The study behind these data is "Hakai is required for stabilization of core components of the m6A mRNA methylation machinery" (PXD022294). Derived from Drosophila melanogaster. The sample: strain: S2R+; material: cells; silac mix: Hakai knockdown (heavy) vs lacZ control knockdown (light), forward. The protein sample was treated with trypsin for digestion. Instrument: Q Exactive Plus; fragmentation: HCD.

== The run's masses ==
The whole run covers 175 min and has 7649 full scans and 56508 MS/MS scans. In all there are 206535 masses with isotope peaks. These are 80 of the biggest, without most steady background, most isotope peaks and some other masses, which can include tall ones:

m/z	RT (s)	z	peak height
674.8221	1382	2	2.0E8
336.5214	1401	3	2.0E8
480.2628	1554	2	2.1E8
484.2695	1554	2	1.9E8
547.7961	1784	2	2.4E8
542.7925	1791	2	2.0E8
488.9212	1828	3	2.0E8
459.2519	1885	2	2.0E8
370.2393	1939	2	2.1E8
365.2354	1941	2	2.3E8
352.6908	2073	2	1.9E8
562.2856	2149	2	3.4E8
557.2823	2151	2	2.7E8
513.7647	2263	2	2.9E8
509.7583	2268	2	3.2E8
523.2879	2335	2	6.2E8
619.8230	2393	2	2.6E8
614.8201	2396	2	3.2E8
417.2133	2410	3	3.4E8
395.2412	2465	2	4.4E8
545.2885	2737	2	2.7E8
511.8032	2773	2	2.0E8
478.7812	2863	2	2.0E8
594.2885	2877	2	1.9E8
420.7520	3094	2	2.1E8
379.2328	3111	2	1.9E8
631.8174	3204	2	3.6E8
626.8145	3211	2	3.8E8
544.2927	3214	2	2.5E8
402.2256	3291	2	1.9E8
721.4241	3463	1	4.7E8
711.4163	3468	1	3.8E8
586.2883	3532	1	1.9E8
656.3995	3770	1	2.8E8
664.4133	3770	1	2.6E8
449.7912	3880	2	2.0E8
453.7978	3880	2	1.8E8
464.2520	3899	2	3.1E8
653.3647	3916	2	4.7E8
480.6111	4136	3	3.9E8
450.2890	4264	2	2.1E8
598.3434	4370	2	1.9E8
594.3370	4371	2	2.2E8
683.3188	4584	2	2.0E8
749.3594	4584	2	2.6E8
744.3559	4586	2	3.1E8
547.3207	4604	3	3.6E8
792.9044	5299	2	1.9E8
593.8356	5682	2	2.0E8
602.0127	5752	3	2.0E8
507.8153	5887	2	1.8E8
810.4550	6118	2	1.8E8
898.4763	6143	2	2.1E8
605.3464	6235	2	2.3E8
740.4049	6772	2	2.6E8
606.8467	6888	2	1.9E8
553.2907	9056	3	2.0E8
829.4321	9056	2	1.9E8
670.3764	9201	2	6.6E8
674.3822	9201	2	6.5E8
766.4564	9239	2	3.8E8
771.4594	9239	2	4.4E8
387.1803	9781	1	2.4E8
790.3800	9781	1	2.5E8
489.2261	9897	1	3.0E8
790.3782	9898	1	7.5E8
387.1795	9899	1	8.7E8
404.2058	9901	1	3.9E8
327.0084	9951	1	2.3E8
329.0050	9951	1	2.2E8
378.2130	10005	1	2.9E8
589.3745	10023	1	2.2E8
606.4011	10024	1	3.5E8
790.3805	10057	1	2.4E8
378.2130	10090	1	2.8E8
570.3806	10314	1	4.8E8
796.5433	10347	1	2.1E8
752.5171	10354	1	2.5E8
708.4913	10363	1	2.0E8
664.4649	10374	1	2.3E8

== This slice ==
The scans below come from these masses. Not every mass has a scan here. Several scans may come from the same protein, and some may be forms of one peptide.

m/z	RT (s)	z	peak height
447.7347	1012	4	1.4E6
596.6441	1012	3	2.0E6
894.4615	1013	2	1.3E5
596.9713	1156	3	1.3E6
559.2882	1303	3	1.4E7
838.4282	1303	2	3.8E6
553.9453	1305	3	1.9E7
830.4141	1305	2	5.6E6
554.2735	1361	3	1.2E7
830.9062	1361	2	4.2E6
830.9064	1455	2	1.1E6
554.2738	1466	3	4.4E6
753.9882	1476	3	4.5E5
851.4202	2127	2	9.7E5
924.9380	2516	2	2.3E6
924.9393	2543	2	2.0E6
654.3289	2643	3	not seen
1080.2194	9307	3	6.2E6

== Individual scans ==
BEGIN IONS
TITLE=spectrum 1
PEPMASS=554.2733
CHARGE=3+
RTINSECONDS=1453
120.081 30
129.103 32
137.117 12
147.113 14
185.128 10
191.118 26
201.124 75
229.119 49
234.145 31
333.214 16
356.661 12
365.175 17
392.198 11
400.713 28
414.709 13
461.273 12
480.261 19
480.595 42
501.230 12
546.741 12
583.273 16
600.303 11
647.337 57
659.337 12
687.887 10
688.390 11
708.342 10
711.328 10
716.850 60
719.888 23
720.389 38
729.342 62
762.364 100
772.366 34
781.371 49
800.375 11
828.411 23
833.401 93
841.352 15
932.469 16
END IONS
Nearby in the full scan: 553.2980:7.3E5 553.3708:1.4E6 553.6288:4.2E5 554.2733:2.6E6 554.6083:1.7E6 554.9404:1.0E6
Best match: VEDKEQVAN[Deamidated]GEQVSK (99%)
Ion assignments:
147.113,y1 +K
234.145,y2 +S
333.214,y3 +V
461.273,y4 +Q
647.337,y6 +GE
762.364,y7 +N[Deamidated]
833.401,y8 +A
932.469,y9 +V
659.337,y12^2+ +KEQ
716.850,y13^2+ +D
781.371,y14^2+ +E
229.119,b2 +VE
729.342,b6
365.175,b6^2+
828.411,b7 +V
414.709,b7^2+
129.103,y1-H2O
708.342,y13-NH3^2+
772.366,y14-H2O^2+
583.273,b5-H2O
711.328,b6-H2O
356.661,b6-NH3^2+
201.124,a2
501.230,int DKEQ

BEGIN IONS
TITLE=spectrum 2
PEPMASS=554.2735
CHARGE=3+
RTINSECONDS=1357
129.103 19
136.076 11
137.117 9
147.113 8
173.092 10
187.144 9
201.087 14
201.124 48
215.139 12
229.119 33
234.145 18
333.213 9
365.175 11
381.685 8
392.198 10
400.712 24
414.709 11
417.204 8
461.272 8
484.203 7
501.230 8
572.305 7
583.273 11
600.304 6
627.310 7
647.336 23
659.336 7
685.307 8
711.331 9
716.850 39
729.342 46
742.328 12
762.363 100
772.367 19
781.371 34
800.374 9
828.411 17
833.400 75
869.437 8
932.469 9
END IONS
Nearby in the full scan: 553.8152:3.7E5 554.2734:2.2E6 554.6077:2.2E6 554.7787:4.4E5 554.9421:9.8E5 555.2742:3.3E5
Same precursor as scan 1, but 2 min earlier. The peaks in common include that scan's y4, y6, y7, y8, y9, y12^2+, y13^2+ and y14^2+.
Best match: VEDKEQVAN[Deamidated]GEQVSK (99%)
Ion assignments:
147.113,y1 +K
234.145,y2 +S
333.213,y3 +V
461.272,y4 +Q
647.336,y6 +GE
762.363,y7 +N[Deamidated]
381.685,y7^2+
833.400,y8 +A
417.204,y8^2+
932.469,y9 +V
659.336,y12^2+ +KEQ
716.850,y13^2+ +D
781.371,y14^2+ +E
229.119,b2 +VE
729.342,b6
365.175,b6^2+
828.411,b7 +V
414.709,b7^2+
129.103,y1-H2O
572.305,y5-H2O
772.367,y14-H2O^2+
583.273,b5-H2O
711.331,b6-H2O
201.124,a2
501.230,int DKEQ

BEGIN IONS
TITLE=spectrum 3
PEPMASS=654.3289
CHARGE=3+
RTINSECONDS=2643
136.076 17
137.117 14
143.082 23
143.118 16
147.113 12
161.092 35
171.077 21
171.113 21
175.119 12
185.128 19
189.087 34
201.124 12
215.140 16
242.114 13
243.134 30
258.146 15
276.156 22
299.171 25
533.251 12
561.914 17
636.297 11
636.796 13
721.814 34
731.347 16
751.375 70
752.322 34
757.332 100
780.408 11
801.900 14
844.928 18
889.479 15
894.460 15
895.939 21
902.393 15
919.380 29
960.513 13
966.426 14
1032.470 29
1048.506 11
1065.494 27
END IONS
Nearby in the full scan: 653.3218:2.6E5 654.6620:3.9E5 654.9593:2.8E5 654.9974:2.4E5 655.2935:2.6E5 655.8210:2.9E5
Best match: [Delta:H(2)C(2)]-M[Oxidation]VEDKEQVANGEQVSKK (40%)
Ion assignments:
147.113,y1 +K
889.479,y8
960.513,y9 +A
780.408,y14^2+
844.928,y15^2+ +E
894.460,y16^2+ +V
902.393,b7

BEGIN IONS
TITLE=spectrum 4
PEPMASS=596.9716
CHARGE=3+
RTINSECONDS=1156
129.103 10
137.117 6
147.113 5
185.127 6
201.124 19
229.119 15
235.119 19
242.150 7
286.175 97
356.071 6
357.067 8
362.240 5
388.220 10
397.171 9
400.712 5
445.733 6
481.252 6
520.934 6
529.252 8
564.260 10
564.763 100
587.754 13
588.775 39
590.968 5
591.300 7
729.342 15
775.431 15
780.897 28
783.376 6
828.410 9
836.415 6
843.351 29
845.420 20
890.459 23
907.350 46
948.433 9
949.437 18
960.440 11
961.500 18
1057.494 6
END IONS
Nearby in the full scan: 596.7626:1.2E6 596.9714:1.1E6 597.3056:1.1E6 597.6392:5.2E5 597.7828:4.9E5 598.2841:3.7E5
Against scan 2, this peptide measures about 128.09 Da heavier. The peaks in common include that scan's b2, b6, b7 and y1. Moved by the same mass, divided by the ion's charge: that scan's y2 to 362.240 (y3 here), y6 to 775.431 (y7 here), y7 to 890.459 (y8 here), y7^2+ to 445.733 (y8^2+ here), y8 to 961.500 (y9 here).
Best match: VEDKEQVAN[Deamidated]GEQVSKK (99%)
Ion assignments:
147.113,y1 +K
362.240,y3 +SK
775.431,y7
388.220,y7^2+
890.459,y8 +N[Deamidated]
445.733,y8^2+
961.500,y9 +A
481.252,y9^2+
780.897,y14^2+
520.934,y14^3+
845.420,y15^2+ +E
229.119,b2 +VE
729.342,b6
828.410,b7 +V
129.103,y1-H2O
836.415,y15-H2O^2+
201.124,a2
590.968,p-H2O^3+
591.300,p-NH3^3+

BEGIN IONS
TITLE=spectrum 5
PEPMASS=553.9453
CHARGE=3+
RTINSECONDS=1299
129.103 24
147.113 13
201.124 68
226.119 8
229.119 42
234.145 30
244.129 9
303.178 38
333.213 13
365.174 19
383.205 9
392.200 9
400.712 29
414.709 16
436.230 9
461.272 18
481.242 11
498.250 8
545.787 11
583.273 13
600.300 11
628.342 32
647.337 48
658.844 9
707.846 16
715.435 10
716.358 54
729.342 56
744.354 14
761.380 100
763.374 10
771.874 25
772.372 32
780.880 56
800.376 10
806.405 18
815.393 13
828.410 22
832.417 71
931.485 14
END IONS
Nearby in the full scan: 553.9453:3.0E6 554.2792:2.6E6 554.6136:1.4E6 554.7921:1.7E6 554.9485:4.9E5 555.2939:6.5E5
Against scan 1, the neutral mass is about 0.98 Da lighter. Recurring here: scan 1's b6^2+, b7, b7^2+, y1, y2, y3, y4 and y6. Moved by the same mass, divided by the ion's charge: scan 1's y7 to 761.380, y8 to 832.417, y9 to 931.485, y12^2+ to 658.844, y13^2+ to 716.358.
Best match: VEDKEQVANGEQVSK (99%)
Ion assignments:
147.113,y1 +K
234.145,y2 +S
333.213,y3 +V
461.272,y4 +Q
647.337,y6 +GE
761.380,y7 +N
832.417,y8 +A
931.485,y9 +V
658.844,y12^2+ +KEQ
716.358,y13^2+ +D
780.880,y14^2+ +E
229.119,b2 +VE
729.342,b6
365.174,b6^2+
828.410,b7 +V
414.709,b7^2+
129.103,y1-H2O
744.354,y7-NH3
815.393,y8-NH3
707.846,y13-NH3^2+
771.874,y14-H2O^2+
772.372,y14-NH3^2+
583.273,b5-H2O
201.124,a2
244.129,int DK

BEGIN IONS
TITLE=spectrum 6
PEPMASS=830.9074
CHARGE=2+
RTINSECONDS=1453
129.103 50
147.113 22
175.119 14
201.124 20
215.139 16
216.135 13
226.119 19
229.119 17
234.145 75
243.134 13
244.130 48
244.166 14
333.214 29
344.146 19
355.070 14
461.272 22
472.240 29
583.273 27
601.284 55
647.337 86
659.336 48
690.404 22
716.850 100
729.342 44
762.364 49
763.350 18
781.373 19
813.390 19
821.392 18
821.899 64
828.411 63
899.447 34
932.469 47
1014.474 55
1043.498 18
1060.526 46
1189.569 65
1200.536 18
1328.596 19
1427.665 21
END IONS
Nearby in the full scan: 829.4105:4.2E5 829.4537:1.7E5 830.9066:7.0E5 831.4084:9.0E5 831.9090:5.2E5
Same neutral mass as scan 2, in a different charge state, but 2 min later. Shared peaks include that scan's y3, y4, y6, y7, y9, y12^2+, y13^2+ and y14^2+.
Best match: VEDKEQVAN[Deamidated]GEQVSK (99%)
Ion assignments:
147.113,y1 +K
234.145,y2 +S
333.214,y3 +V
461.272,y4 +Q
647.337,y6 +GE
762.364,y7 +N[Deamidated]
932.469,y9 +VA
1060.526,y10 +Q
1189.569,y11 +E
659.336,y12^2+ +K
716.850,y13^2+ +D
781.373,y14^2+ +E
229.119,b2 +VE
344.146,b3 +D
472.240,b4 +K
601.284,b5 +E
729.342,b6 +Q
828.411,b7 +V
899.447,b8 +A
1014.474,b9 +N[Deamidated]
1200.536,b11 +GE
1328.596,b12 +Q
1427.665,b13 +V
129.103,y1-H2O
216.135,y2-H2O
1043.498,y10-NH3
583.273,b5-H2O
201.124,a2
821.899,p-H2O^2+
244.130,int DK

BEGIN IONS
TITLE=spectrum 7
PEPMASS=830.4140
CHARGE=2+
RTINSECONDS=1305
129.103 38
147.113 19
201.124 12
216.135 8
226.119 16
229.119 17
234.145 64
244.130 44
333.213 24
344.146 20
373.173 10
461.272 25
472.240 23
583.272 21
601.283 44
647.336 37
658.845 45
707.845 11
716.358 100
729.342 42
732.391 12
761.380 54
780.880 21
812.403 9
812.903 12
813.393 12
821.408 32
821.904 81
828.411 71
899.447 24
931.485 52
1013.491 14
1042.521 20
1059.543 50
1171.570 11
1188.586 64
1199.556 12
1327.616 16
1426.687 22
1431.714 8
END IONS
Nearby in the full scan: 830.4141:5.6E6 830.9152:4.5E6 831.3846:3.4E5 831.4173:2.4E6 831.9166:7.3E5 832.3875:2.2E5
The same neutral mass as scan 5, in a different charge state and at about the same time. Recurring here: that scan's y3, y4, y6, y7, y9, y12^2+, y13^2+ and y14^2+.
Best match: VEDKEQVANGEQVSK (99%)
Ion assignments:
147.113,y1 +K
234.145,y2 +S
333.213,y3 +V
461.272,y4 +Q
647.336,y6 +GE
761.380,y7 +N
931.485,y9 +VA
1059.543,y10 +Q
1188.586,y11 +E
658.845,y12^2+ +K
1431.714,y13 +D
716.358,y13^2+
780.880,y14^2+ +E
229.119,b2 +VE
344.146,b3 +D
472.240,b4 +K
601.283,b5 +E
729.342,b6 +Q
828.411,b7 +V
899.447,b8 +A
1013.491,b9 +N
1199.556,b11 +GE
1327.616,b12 +Q
1426.687,b13 +V
129.103,y1-H2O
216.135,y2-H2O
1042.521,y10-NH3
1171.570,y11-NH3
707.845,y13-NH3^2+
583.272,b5-H2O
201.124,a2
821.408,p-H2O^2+
821.904,p-NH3^2+
244.130,int DK
373.173,int EDK

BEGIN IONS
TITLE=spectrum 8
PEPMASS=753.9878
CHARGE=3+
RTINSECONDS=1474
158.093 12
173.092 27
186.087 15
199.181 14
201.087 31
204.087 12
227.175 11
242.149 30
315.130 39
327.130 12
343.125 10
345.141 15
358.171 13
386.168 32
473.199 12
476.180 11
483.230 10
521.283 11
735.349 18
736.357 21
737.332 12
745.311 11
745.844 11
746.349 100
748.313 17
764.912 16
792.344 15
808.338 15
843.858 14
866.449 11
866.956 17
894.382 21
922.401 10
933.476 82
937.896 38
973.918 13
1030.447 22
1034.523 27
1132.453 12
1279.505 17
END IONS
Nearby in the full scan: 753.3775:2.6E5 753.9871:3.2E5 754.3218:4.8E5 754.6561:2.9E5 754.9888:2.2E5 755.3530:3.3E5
Best match: AENASTAAANNSGGDSAEDH[Oxidation]AAGR (30%)
Ion assignments:
808.338,y17^2+
843.858,y18^2+ +A
894.382,y19^2+ +T
937.896,y20^2+ +S
1030.447,y22^2+ +NA
201.087,b2 +AE
315.130,b3 +N
386.168,b4 +A
473.199,b5 +S
158.093,y1-NH3
173.092,a2
358.171,a4
748.313,p-NH3^3+

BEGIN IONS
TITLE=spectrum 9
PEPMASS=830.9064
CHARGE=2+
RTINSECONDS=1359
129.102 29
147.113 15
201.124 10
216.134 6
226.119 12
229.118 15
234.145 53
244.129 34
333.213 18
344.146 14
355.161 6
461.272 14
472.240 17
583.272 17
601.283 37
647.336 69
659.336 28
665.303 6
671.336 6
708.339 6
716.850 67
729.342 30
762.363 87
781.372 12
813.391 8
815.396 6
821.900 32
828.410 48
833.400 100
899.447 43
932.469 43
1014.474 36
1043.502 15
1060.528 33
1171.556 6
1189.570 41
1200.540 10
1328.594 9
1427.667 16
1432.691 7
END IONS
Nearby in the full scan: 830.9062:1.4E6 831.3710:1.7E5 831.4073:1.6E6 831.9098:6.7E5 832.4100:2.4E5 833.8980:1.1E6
Same neutral mass as scan 1, at another charge, but 2 min earlier. Recurring here: that scan's y4, y6, y7, y8, y9, y12^2+, y13^2+ and y14^2+.
Best match: VEDKEQVAN[Deamidated]GEQVSK (99%)
Ion assignments:
147.113,y1 +K
234.145,y2 +S
333.213,y3 +V
461.272,y4 +Q
647.336,y6 +GE
762.363,y7 +N[Deamidated]
833.400,y8 +A
932.469,y9 +V
1060.528,y10 +Q
1189.570,y11 +E
659.336,y12^2+ +K
1432.691,y13 +D
716.850,y13^2+
781.372,y14^2+ +E
229.118,b2 +VE
344.146,b3 +D
472.240,b4 +K
601.283,b5 +E
729.342,b6 +Q
828.410,b7 +V
899.447,b8 +A
1014.474,b9 +N[Deamidated]
1200.540,b11 +GE
1328.594,b12 +Q
1427.667,b13 +V
129.102,y1-H2O
216.134,y2-H2O
815.396,y8-H2O
1043.502,y10-NH3
1171.556,y11-H2O
708.339,y13-NH3^2+
583.272,b5-H2O
201.124,a2
821.900,p-H2O^2+
244.129,int DK

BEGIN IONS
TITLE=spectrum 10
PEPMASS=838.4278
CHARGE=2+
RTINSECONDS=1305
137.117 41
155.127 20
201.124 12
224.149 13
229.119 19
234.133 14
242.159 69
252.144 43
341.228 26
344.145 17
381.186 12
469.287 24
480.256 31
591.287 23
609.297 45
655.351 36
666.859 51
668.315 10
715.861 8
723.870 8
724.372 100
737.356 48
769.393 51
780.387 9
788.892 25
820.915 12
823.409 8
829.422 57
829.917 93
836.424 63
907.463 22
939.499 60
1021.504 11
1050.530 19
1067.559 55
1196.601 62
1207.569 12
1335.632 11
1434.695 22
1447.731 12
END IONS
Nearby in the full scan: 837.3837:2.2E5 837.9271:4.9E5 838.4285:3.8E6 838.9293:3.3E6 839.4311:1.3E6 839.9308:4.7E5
Relative to scan 5, this peptide measures about 16.03 Da heavier. Recurring here: scan 5's b2. Moved by the same mass, divided by the ion's charge: scan 5's y12^2+ to 666.859, y13^2+ to 724.372, y14^2+ to 788.892.
Best match: VEDK[Label:13C(6)15N(2)]EQVANGEQVSK[Label:13C(6)15N(2)] (99%)
Ion assignments:
155.127,y1 +K[Label:13C(6)15N(2)]
242.159,y2 +S
341.228,y3 +V
469.287,y4 +Q
655.351,y6 +GE
769.393,y7 +N
939.499,y9 +VA
1067.559,y10 +Q
1196.601,y11 +E
666.859,y12^2+ +K[Label:13C(6)15N(2)]
1447.731,y13 +D
724.372,y13^2+
788.892,y14^2+ +E
229.119,b2 +VE
344.145,b3 +D
480.256,b4 +K[Label:13C(6)15N(2)]
609.297,b5 +E
737.356,b6 +Q
836.424,b7 +V
907.463,b8 +A
1021.504,b9 +N
1207.569,b11 +GE
1335.632,b12 +Q
668.315,b12^2+
1434.695,b13 +V
137.117,y1-H2O
224.149,y2-H2O
823.409,y8-NH3
1050.530,y10-NH3
715.861,y13-NH3^2+
780.387,y14-NH3^2+
591.287,b5-H2O
201.124,a2
829.422,p-H2O^2+
829.917,p-NH3^2+
252.144,int DK[Label:13C(6)15N(2)]
381.186,int EDK[Label:13C(6)15N(2)]

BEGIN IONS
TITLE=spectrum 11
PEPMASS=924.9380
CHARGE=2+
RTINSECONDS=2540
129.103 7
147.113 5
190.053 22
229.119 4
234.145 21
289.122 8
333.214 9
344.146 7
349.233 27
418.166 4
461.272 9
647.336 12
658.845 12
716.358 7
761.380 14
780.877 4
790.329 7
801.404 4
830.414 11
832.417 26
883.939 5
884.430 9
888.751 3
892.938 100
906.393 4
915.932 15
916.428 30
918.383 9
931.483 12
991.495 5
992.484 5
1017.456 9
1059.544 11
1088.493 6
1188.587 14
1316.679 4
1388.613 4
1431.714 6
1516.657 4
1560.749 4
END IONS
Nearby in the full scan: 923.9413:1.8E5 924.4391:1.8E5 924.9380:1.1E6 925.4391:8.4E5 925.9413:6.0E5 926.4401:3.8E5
Compared with scan 5, this peptide measures about 189.05 Da heavier. Recurring here: that scan's y4, y6, y7, y8, y9, y12^2+, y13^2+ and y14^2+. Shifted by that mass: scan 5's b2 to 418.166 (b3 here), b6 to 918.383 (b7 here), b7 to 1017.456 (b8 here).
Best match: [Acetyl]-M[Oxidation]VEDKEQVANGEQVSK (99%)
Ion assignments:
147.113,y1 +K
234.145,y2 +S
333.214,y3 +V
461.272,y4 +Q
647.336,y6 +GE
761.380,y7 +N
832.417,y8 +A
931.483,y9 +V
1059.544,y10 +Q
1188.587,y11 +E
1316.679,y12 +K
658.845,y12^2+
1431.714,y13 +D
716.358,y13^2+
1560.749,y14 +E
780.877,y14^2+
830.414,y15^2+ +V
190.053,b1 +[Acetyl]-M[Oxidation]
289.122,b2 +V
418.166,b3 +E
790.329,b6 +DKE
918.383,b7 +Q
1017.456,b8 +V
1088.493,b9 +A
1388.613,b12 +NGE
1516.657,b13 +Q
129.103,y1-H2O
892.938,p-CH4SO^2+
915.932,p-H2O^2+
916.428,p-NH3^2+
229.119,int VE
344.146,int VED

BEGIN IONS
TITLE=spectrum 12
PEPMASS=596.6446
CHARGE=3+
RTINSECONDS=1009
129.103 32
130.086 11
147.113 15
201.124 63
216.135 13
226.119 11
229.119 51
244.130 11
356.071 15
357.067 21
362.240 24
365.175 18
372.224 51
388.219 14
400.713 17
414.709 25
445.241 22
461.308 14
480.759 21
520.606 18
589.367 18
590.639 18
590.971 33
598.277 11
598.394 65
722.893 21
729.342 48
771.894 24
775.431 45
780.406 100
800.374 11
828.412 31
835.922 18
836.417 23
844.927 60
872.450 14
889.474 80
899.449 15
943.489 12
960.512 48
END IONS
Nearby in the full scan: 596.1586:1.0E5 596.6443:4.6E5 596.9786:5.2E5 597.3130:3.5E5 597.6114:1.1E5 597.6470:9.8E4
Relative to scan 4, this peptide measures about 0.98 Da lighter. The peaks in common include that scan's b2, b6, b7, y1, y3, y7 and y7^2+. Shifted by that mass, divided by the ion's charge: that scan's y8 to 889.474, y8^2+ to 445.241, y9 to 960.512, y9^2+ to 480.759, y14^2+ to 780.406.
Best match: VEDKEQVANGEQVSKK (99%)
Ion assignments:
147.113,y1 +K
362.240,y3 +SK
461.308,y4 +V
589.367,y5 +Q
775.431,y7 +GE
388.219,y7^2+
889.474,y8 +N
445.241,y8^2+
960.512,y9 +A
480.759,y9^2+
722.893,y13^2+
780.406,y14^2+ +D
520.606,y14^3+
844.927,y15^2+ +E
229.119,b2 +VE
729.342,b6
365.175,b6^2+
828.412,b7 +V
414.709,b7^2+
899.449,b8 +A
129.103,y1-H2O
130.086,y1-NH3
872.450,y8-NH3
943.489,y9-NH3
771.894,y14-NH3^2+
835.922,y15-H2O^2+
836.417,y15-NH3^2+
201.124,a2
590.639,p-H2O^3+
590.971,p-NH3^3+
216.135,int SK
244.130,int DK

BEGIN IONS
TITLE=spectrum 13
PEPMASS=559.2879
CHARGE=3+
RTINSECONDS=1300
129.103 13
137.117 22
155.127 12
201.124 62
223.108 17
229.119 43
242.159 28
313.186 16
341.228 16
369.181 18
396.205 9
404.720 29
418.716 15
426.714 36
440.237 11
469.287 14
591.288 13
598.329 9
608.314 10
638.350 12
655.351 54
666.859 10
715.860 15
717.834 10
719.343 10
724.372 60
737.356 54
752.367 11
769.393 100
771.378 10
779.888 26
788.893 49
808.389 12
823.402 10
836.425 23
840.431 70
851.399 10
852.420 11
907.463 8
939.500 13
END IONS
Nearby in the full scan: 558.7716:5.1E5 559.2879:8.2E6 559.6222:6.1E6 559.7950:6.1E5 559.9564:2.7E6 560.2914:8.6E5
Same neutral mass as scan 10, at another charge and at about the same time. Recurring here: that scan's y3, y4, y6, y7, y9, y12^2+, y13^2+ and y14^2+.
Best match: VEDK[Label:13C(6)15N(2)]EQVANGEQVSK[Label:13C(6)15N(2)] (99%)
Ion assignments:
155.127,y1 +K[Label:13C(6)15N(2)]
242.159,y2 +S
341.228,y3 +V
469.287,y4 +Q
598.329,y5 +E
655.351,y6 +G
769.393,y7 +N
840.431,y8 +A
939.500,y9 +V
666.859,y12^2+ +K[Label:13C(6)15N(2)]EQ
724.372,y13^2+ +D
788.893,y14^2+ +E
229.119,b2 +VE
737.356,b6
369.181,b6^2+
836.425,b7 +V
418.716,b7^2+
907.463,b8 +A
137.117,y1-H2O
752.367,y7-NH3
823.402,y8-NH3
715.860,y13-NH3^2+
779.888,y14-H2O^2+
591.288,b5-H2O
719.343,b6-H2O
201.124,a2

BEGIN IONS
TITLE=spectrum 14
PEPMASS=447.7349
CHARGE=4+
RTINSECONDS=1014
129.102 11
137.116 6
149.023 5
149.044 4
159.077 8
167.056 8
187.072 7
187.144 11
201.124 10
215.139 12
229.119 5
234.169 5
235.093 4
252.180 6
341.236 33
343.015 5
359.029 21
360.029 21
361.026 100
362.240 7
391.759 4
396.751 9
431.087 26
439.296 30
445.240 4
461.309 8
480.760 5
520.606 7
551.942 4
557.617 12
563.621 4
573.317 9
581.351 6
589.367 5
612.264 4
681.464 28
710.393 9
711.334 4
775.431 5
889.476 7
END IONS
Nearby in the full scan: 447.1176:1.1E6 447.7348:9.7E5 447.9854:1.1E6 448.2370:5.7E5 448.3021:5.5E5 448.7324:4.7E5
The same neutral mass as scan 12, in a different charge state and at about the same time. Recurring here: that scan's y3, y4, y5, y7, y8, y8^2+, y9^2+ and y14^3+.
Best match: VEDKEQVANGEQVSKK (99%)
Ion assignments:
362.240,y3 +SKK
461.309,y4 +V
589.367,y5 +Q
775.431,y7 +GE
889.476,y8 +N
445.240,y8^2+
480.760,y9^2+ +A
520.606,y14^3+
563.621,y15^3+ +E
229.119,b2 +VE
129.102,y1-H2O
711.334,b6-H2O
201.124,a2

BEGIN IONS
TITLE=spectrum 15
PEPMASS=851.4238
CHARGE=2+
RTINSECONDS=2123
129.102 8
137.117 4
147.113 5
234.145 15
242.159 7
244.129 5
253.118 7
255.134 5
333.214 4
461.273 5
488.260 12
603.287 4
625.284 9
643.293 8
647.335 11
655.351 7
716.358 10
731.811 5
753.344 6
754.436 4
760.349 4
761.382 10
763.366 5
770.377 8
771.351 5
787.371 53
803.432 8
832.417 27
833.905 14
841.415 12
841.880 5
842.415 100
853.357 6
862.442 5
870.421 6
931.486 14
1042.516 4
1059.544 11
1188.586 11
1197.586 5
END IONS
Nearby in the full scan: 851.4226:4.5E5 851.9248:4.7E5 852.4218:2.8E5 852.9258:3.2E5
Compared with scan 5, the neutral mass is about 42.02 Da heavier. The peaks in common include scan 5's y2, y3, y4, y6, y7, y8, y9 and y13^2+. Shifted by that mass: scan 5's b6 to 771.351, b7 to 870.421.
Best match: [Acetyl]-VEDKEQVANGEQVSK (99%)
Ion assignments:
147.113,y1 +K
234.145,y2 +S
333.214,y3 +V
461.273,y4 +Q
647.335,y6 +GE
761.382,y7 +N
832.417,y8 +A
931.486,y9 +V
1059.544,y10 +Q
1188.586,y11 +E
716.358,y13^2+ +DK
643.293,b5
771.351,b6 +Q
870.421,b7 +V
129.102,y1-H2O
1042.516,y10-NH3
253.118,b2-H2O
625.284,b5-H2O
753.344,b6-H2O
842.415,p-H2O^2+
244.129,int DK

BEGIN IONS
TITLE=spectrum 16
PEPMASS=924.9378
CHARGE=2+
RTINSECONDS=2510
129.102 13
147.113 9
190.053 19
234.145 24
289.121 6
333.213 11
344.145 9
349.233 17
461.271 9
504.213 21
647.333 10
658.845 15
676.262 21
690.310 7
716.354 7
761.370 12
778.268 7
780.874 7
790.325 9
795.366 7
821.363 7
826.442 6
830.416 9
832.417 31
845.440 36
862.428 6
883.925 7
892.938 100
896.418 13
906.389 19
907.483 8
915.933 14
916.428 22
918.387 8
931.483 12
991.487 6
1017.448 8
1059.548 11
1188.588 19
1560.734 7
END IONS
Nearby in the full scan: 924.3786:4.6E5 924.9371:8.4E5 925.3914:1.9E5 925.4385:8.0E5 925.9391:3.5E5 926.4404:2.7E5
Same precursor as scan 11 and at about the same time. The peaks in common include that scan's y9, y10, y11, y12^2+, y13^2+, y14, y14^2+ and y15^2+.
Best match: [Acetyl]-M[Oxidation]VEDKEQVANGEQVSK (99%)
Ion assignments:
147.113,y1 +K
234.145,y2 +S
333.213,y3 +V
461.271,y4 +Q
647.333,y6 +GE
761.370,y7 +N
832.417,y8 +A
931.483,y9 +V
1059.548,y10 +Q
1188.588,y11 +E
658.845,y12^2+ +K
716.354,y13^2+ +D
1560.734,y14 +E
780.874,y14^2+
830.416,y15^2+ +V
190.053,b1 +[Acetyl]-M[Oxidation]
289.121,b2 +V
790.325,b6
918.387,b7 +Q
1017.448,b8 +V
129.102,y1-H2O
892.938,p-CH4SO^2+
915.933,p-H2O^2+
916.428,p-NH3^2+
344.145,int VED

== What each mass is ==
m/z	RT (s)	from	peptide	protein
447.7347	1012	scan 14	VEDKEQVANGEQVSKK	AspRS
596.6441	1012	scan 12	VEDKEQVANGEQVSKK	AspRS
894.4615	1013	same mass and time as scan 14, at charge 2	VEDKEQVANGEQVSKK	AspRS
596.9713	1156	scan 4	VEDKEQVAN[Deamidated]GEQVSKK	AspRS
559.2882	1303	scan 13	VEDK[Label:13C(6)15N(2)]EQVANGEQVSK[Label:13C(6)15N(2)]	AspRS
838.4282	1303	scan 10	VEDK[Label:13C(6)15N(2)]EQVANGEQVSK[Label:13C(6)15N(2)]	AspRS
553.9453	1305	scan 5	VEDKEQVANGEQVSK	AspRS
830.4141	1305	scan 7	VEDKEQVANGEQVSK	AspRS
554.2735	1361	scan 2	VEDKEQVAN[Deamidated]GEQVSK	AspRS
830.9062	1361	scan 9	VEDKEQVAN[Deamidated]GEQVSK	AspRS
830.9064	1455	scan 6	VEDKEQVAN[Deamidated]GEQVSK	AspRS
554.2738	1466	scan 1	VEDKEQVAN[Deamidated]GEQVSK	AspRS
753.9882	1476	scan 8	AENASTAAANNSGGDSAEDH[Oxidation]AAGR (only a guess)	a variant or close relative of AspRS, if the peptide is right
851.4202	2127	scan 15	[Acetyl]-VEDKEQVANGEQVSK	AspRS
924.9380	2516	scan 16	[Acetyl]-M[Oxidation]VEDKEQVANGEQVSK	AspRS
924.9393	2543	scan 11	[Acetyl]-M[Oxidation]VEDKEQVANGEQVSK	AspRS
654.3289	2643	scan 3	[Delta:H(2)C(2)]-M[Oxidation]VEDKEQVANGEQVSKK (only a guess)	AspRS, if the peptide is right
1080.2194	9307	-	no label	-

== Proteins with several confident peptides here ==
- Scans 1, 2, 4, 5, 6, 7, 9, 10, 11, 12, 13, 14, 15 and 16: 3 peptides of Aspartate--tRNA ligase, cytoplasmic (AspRS, Q7K0E6). These scans cover residues 1-17 of its 531 residues. Scans 3 and 8 may belong here too.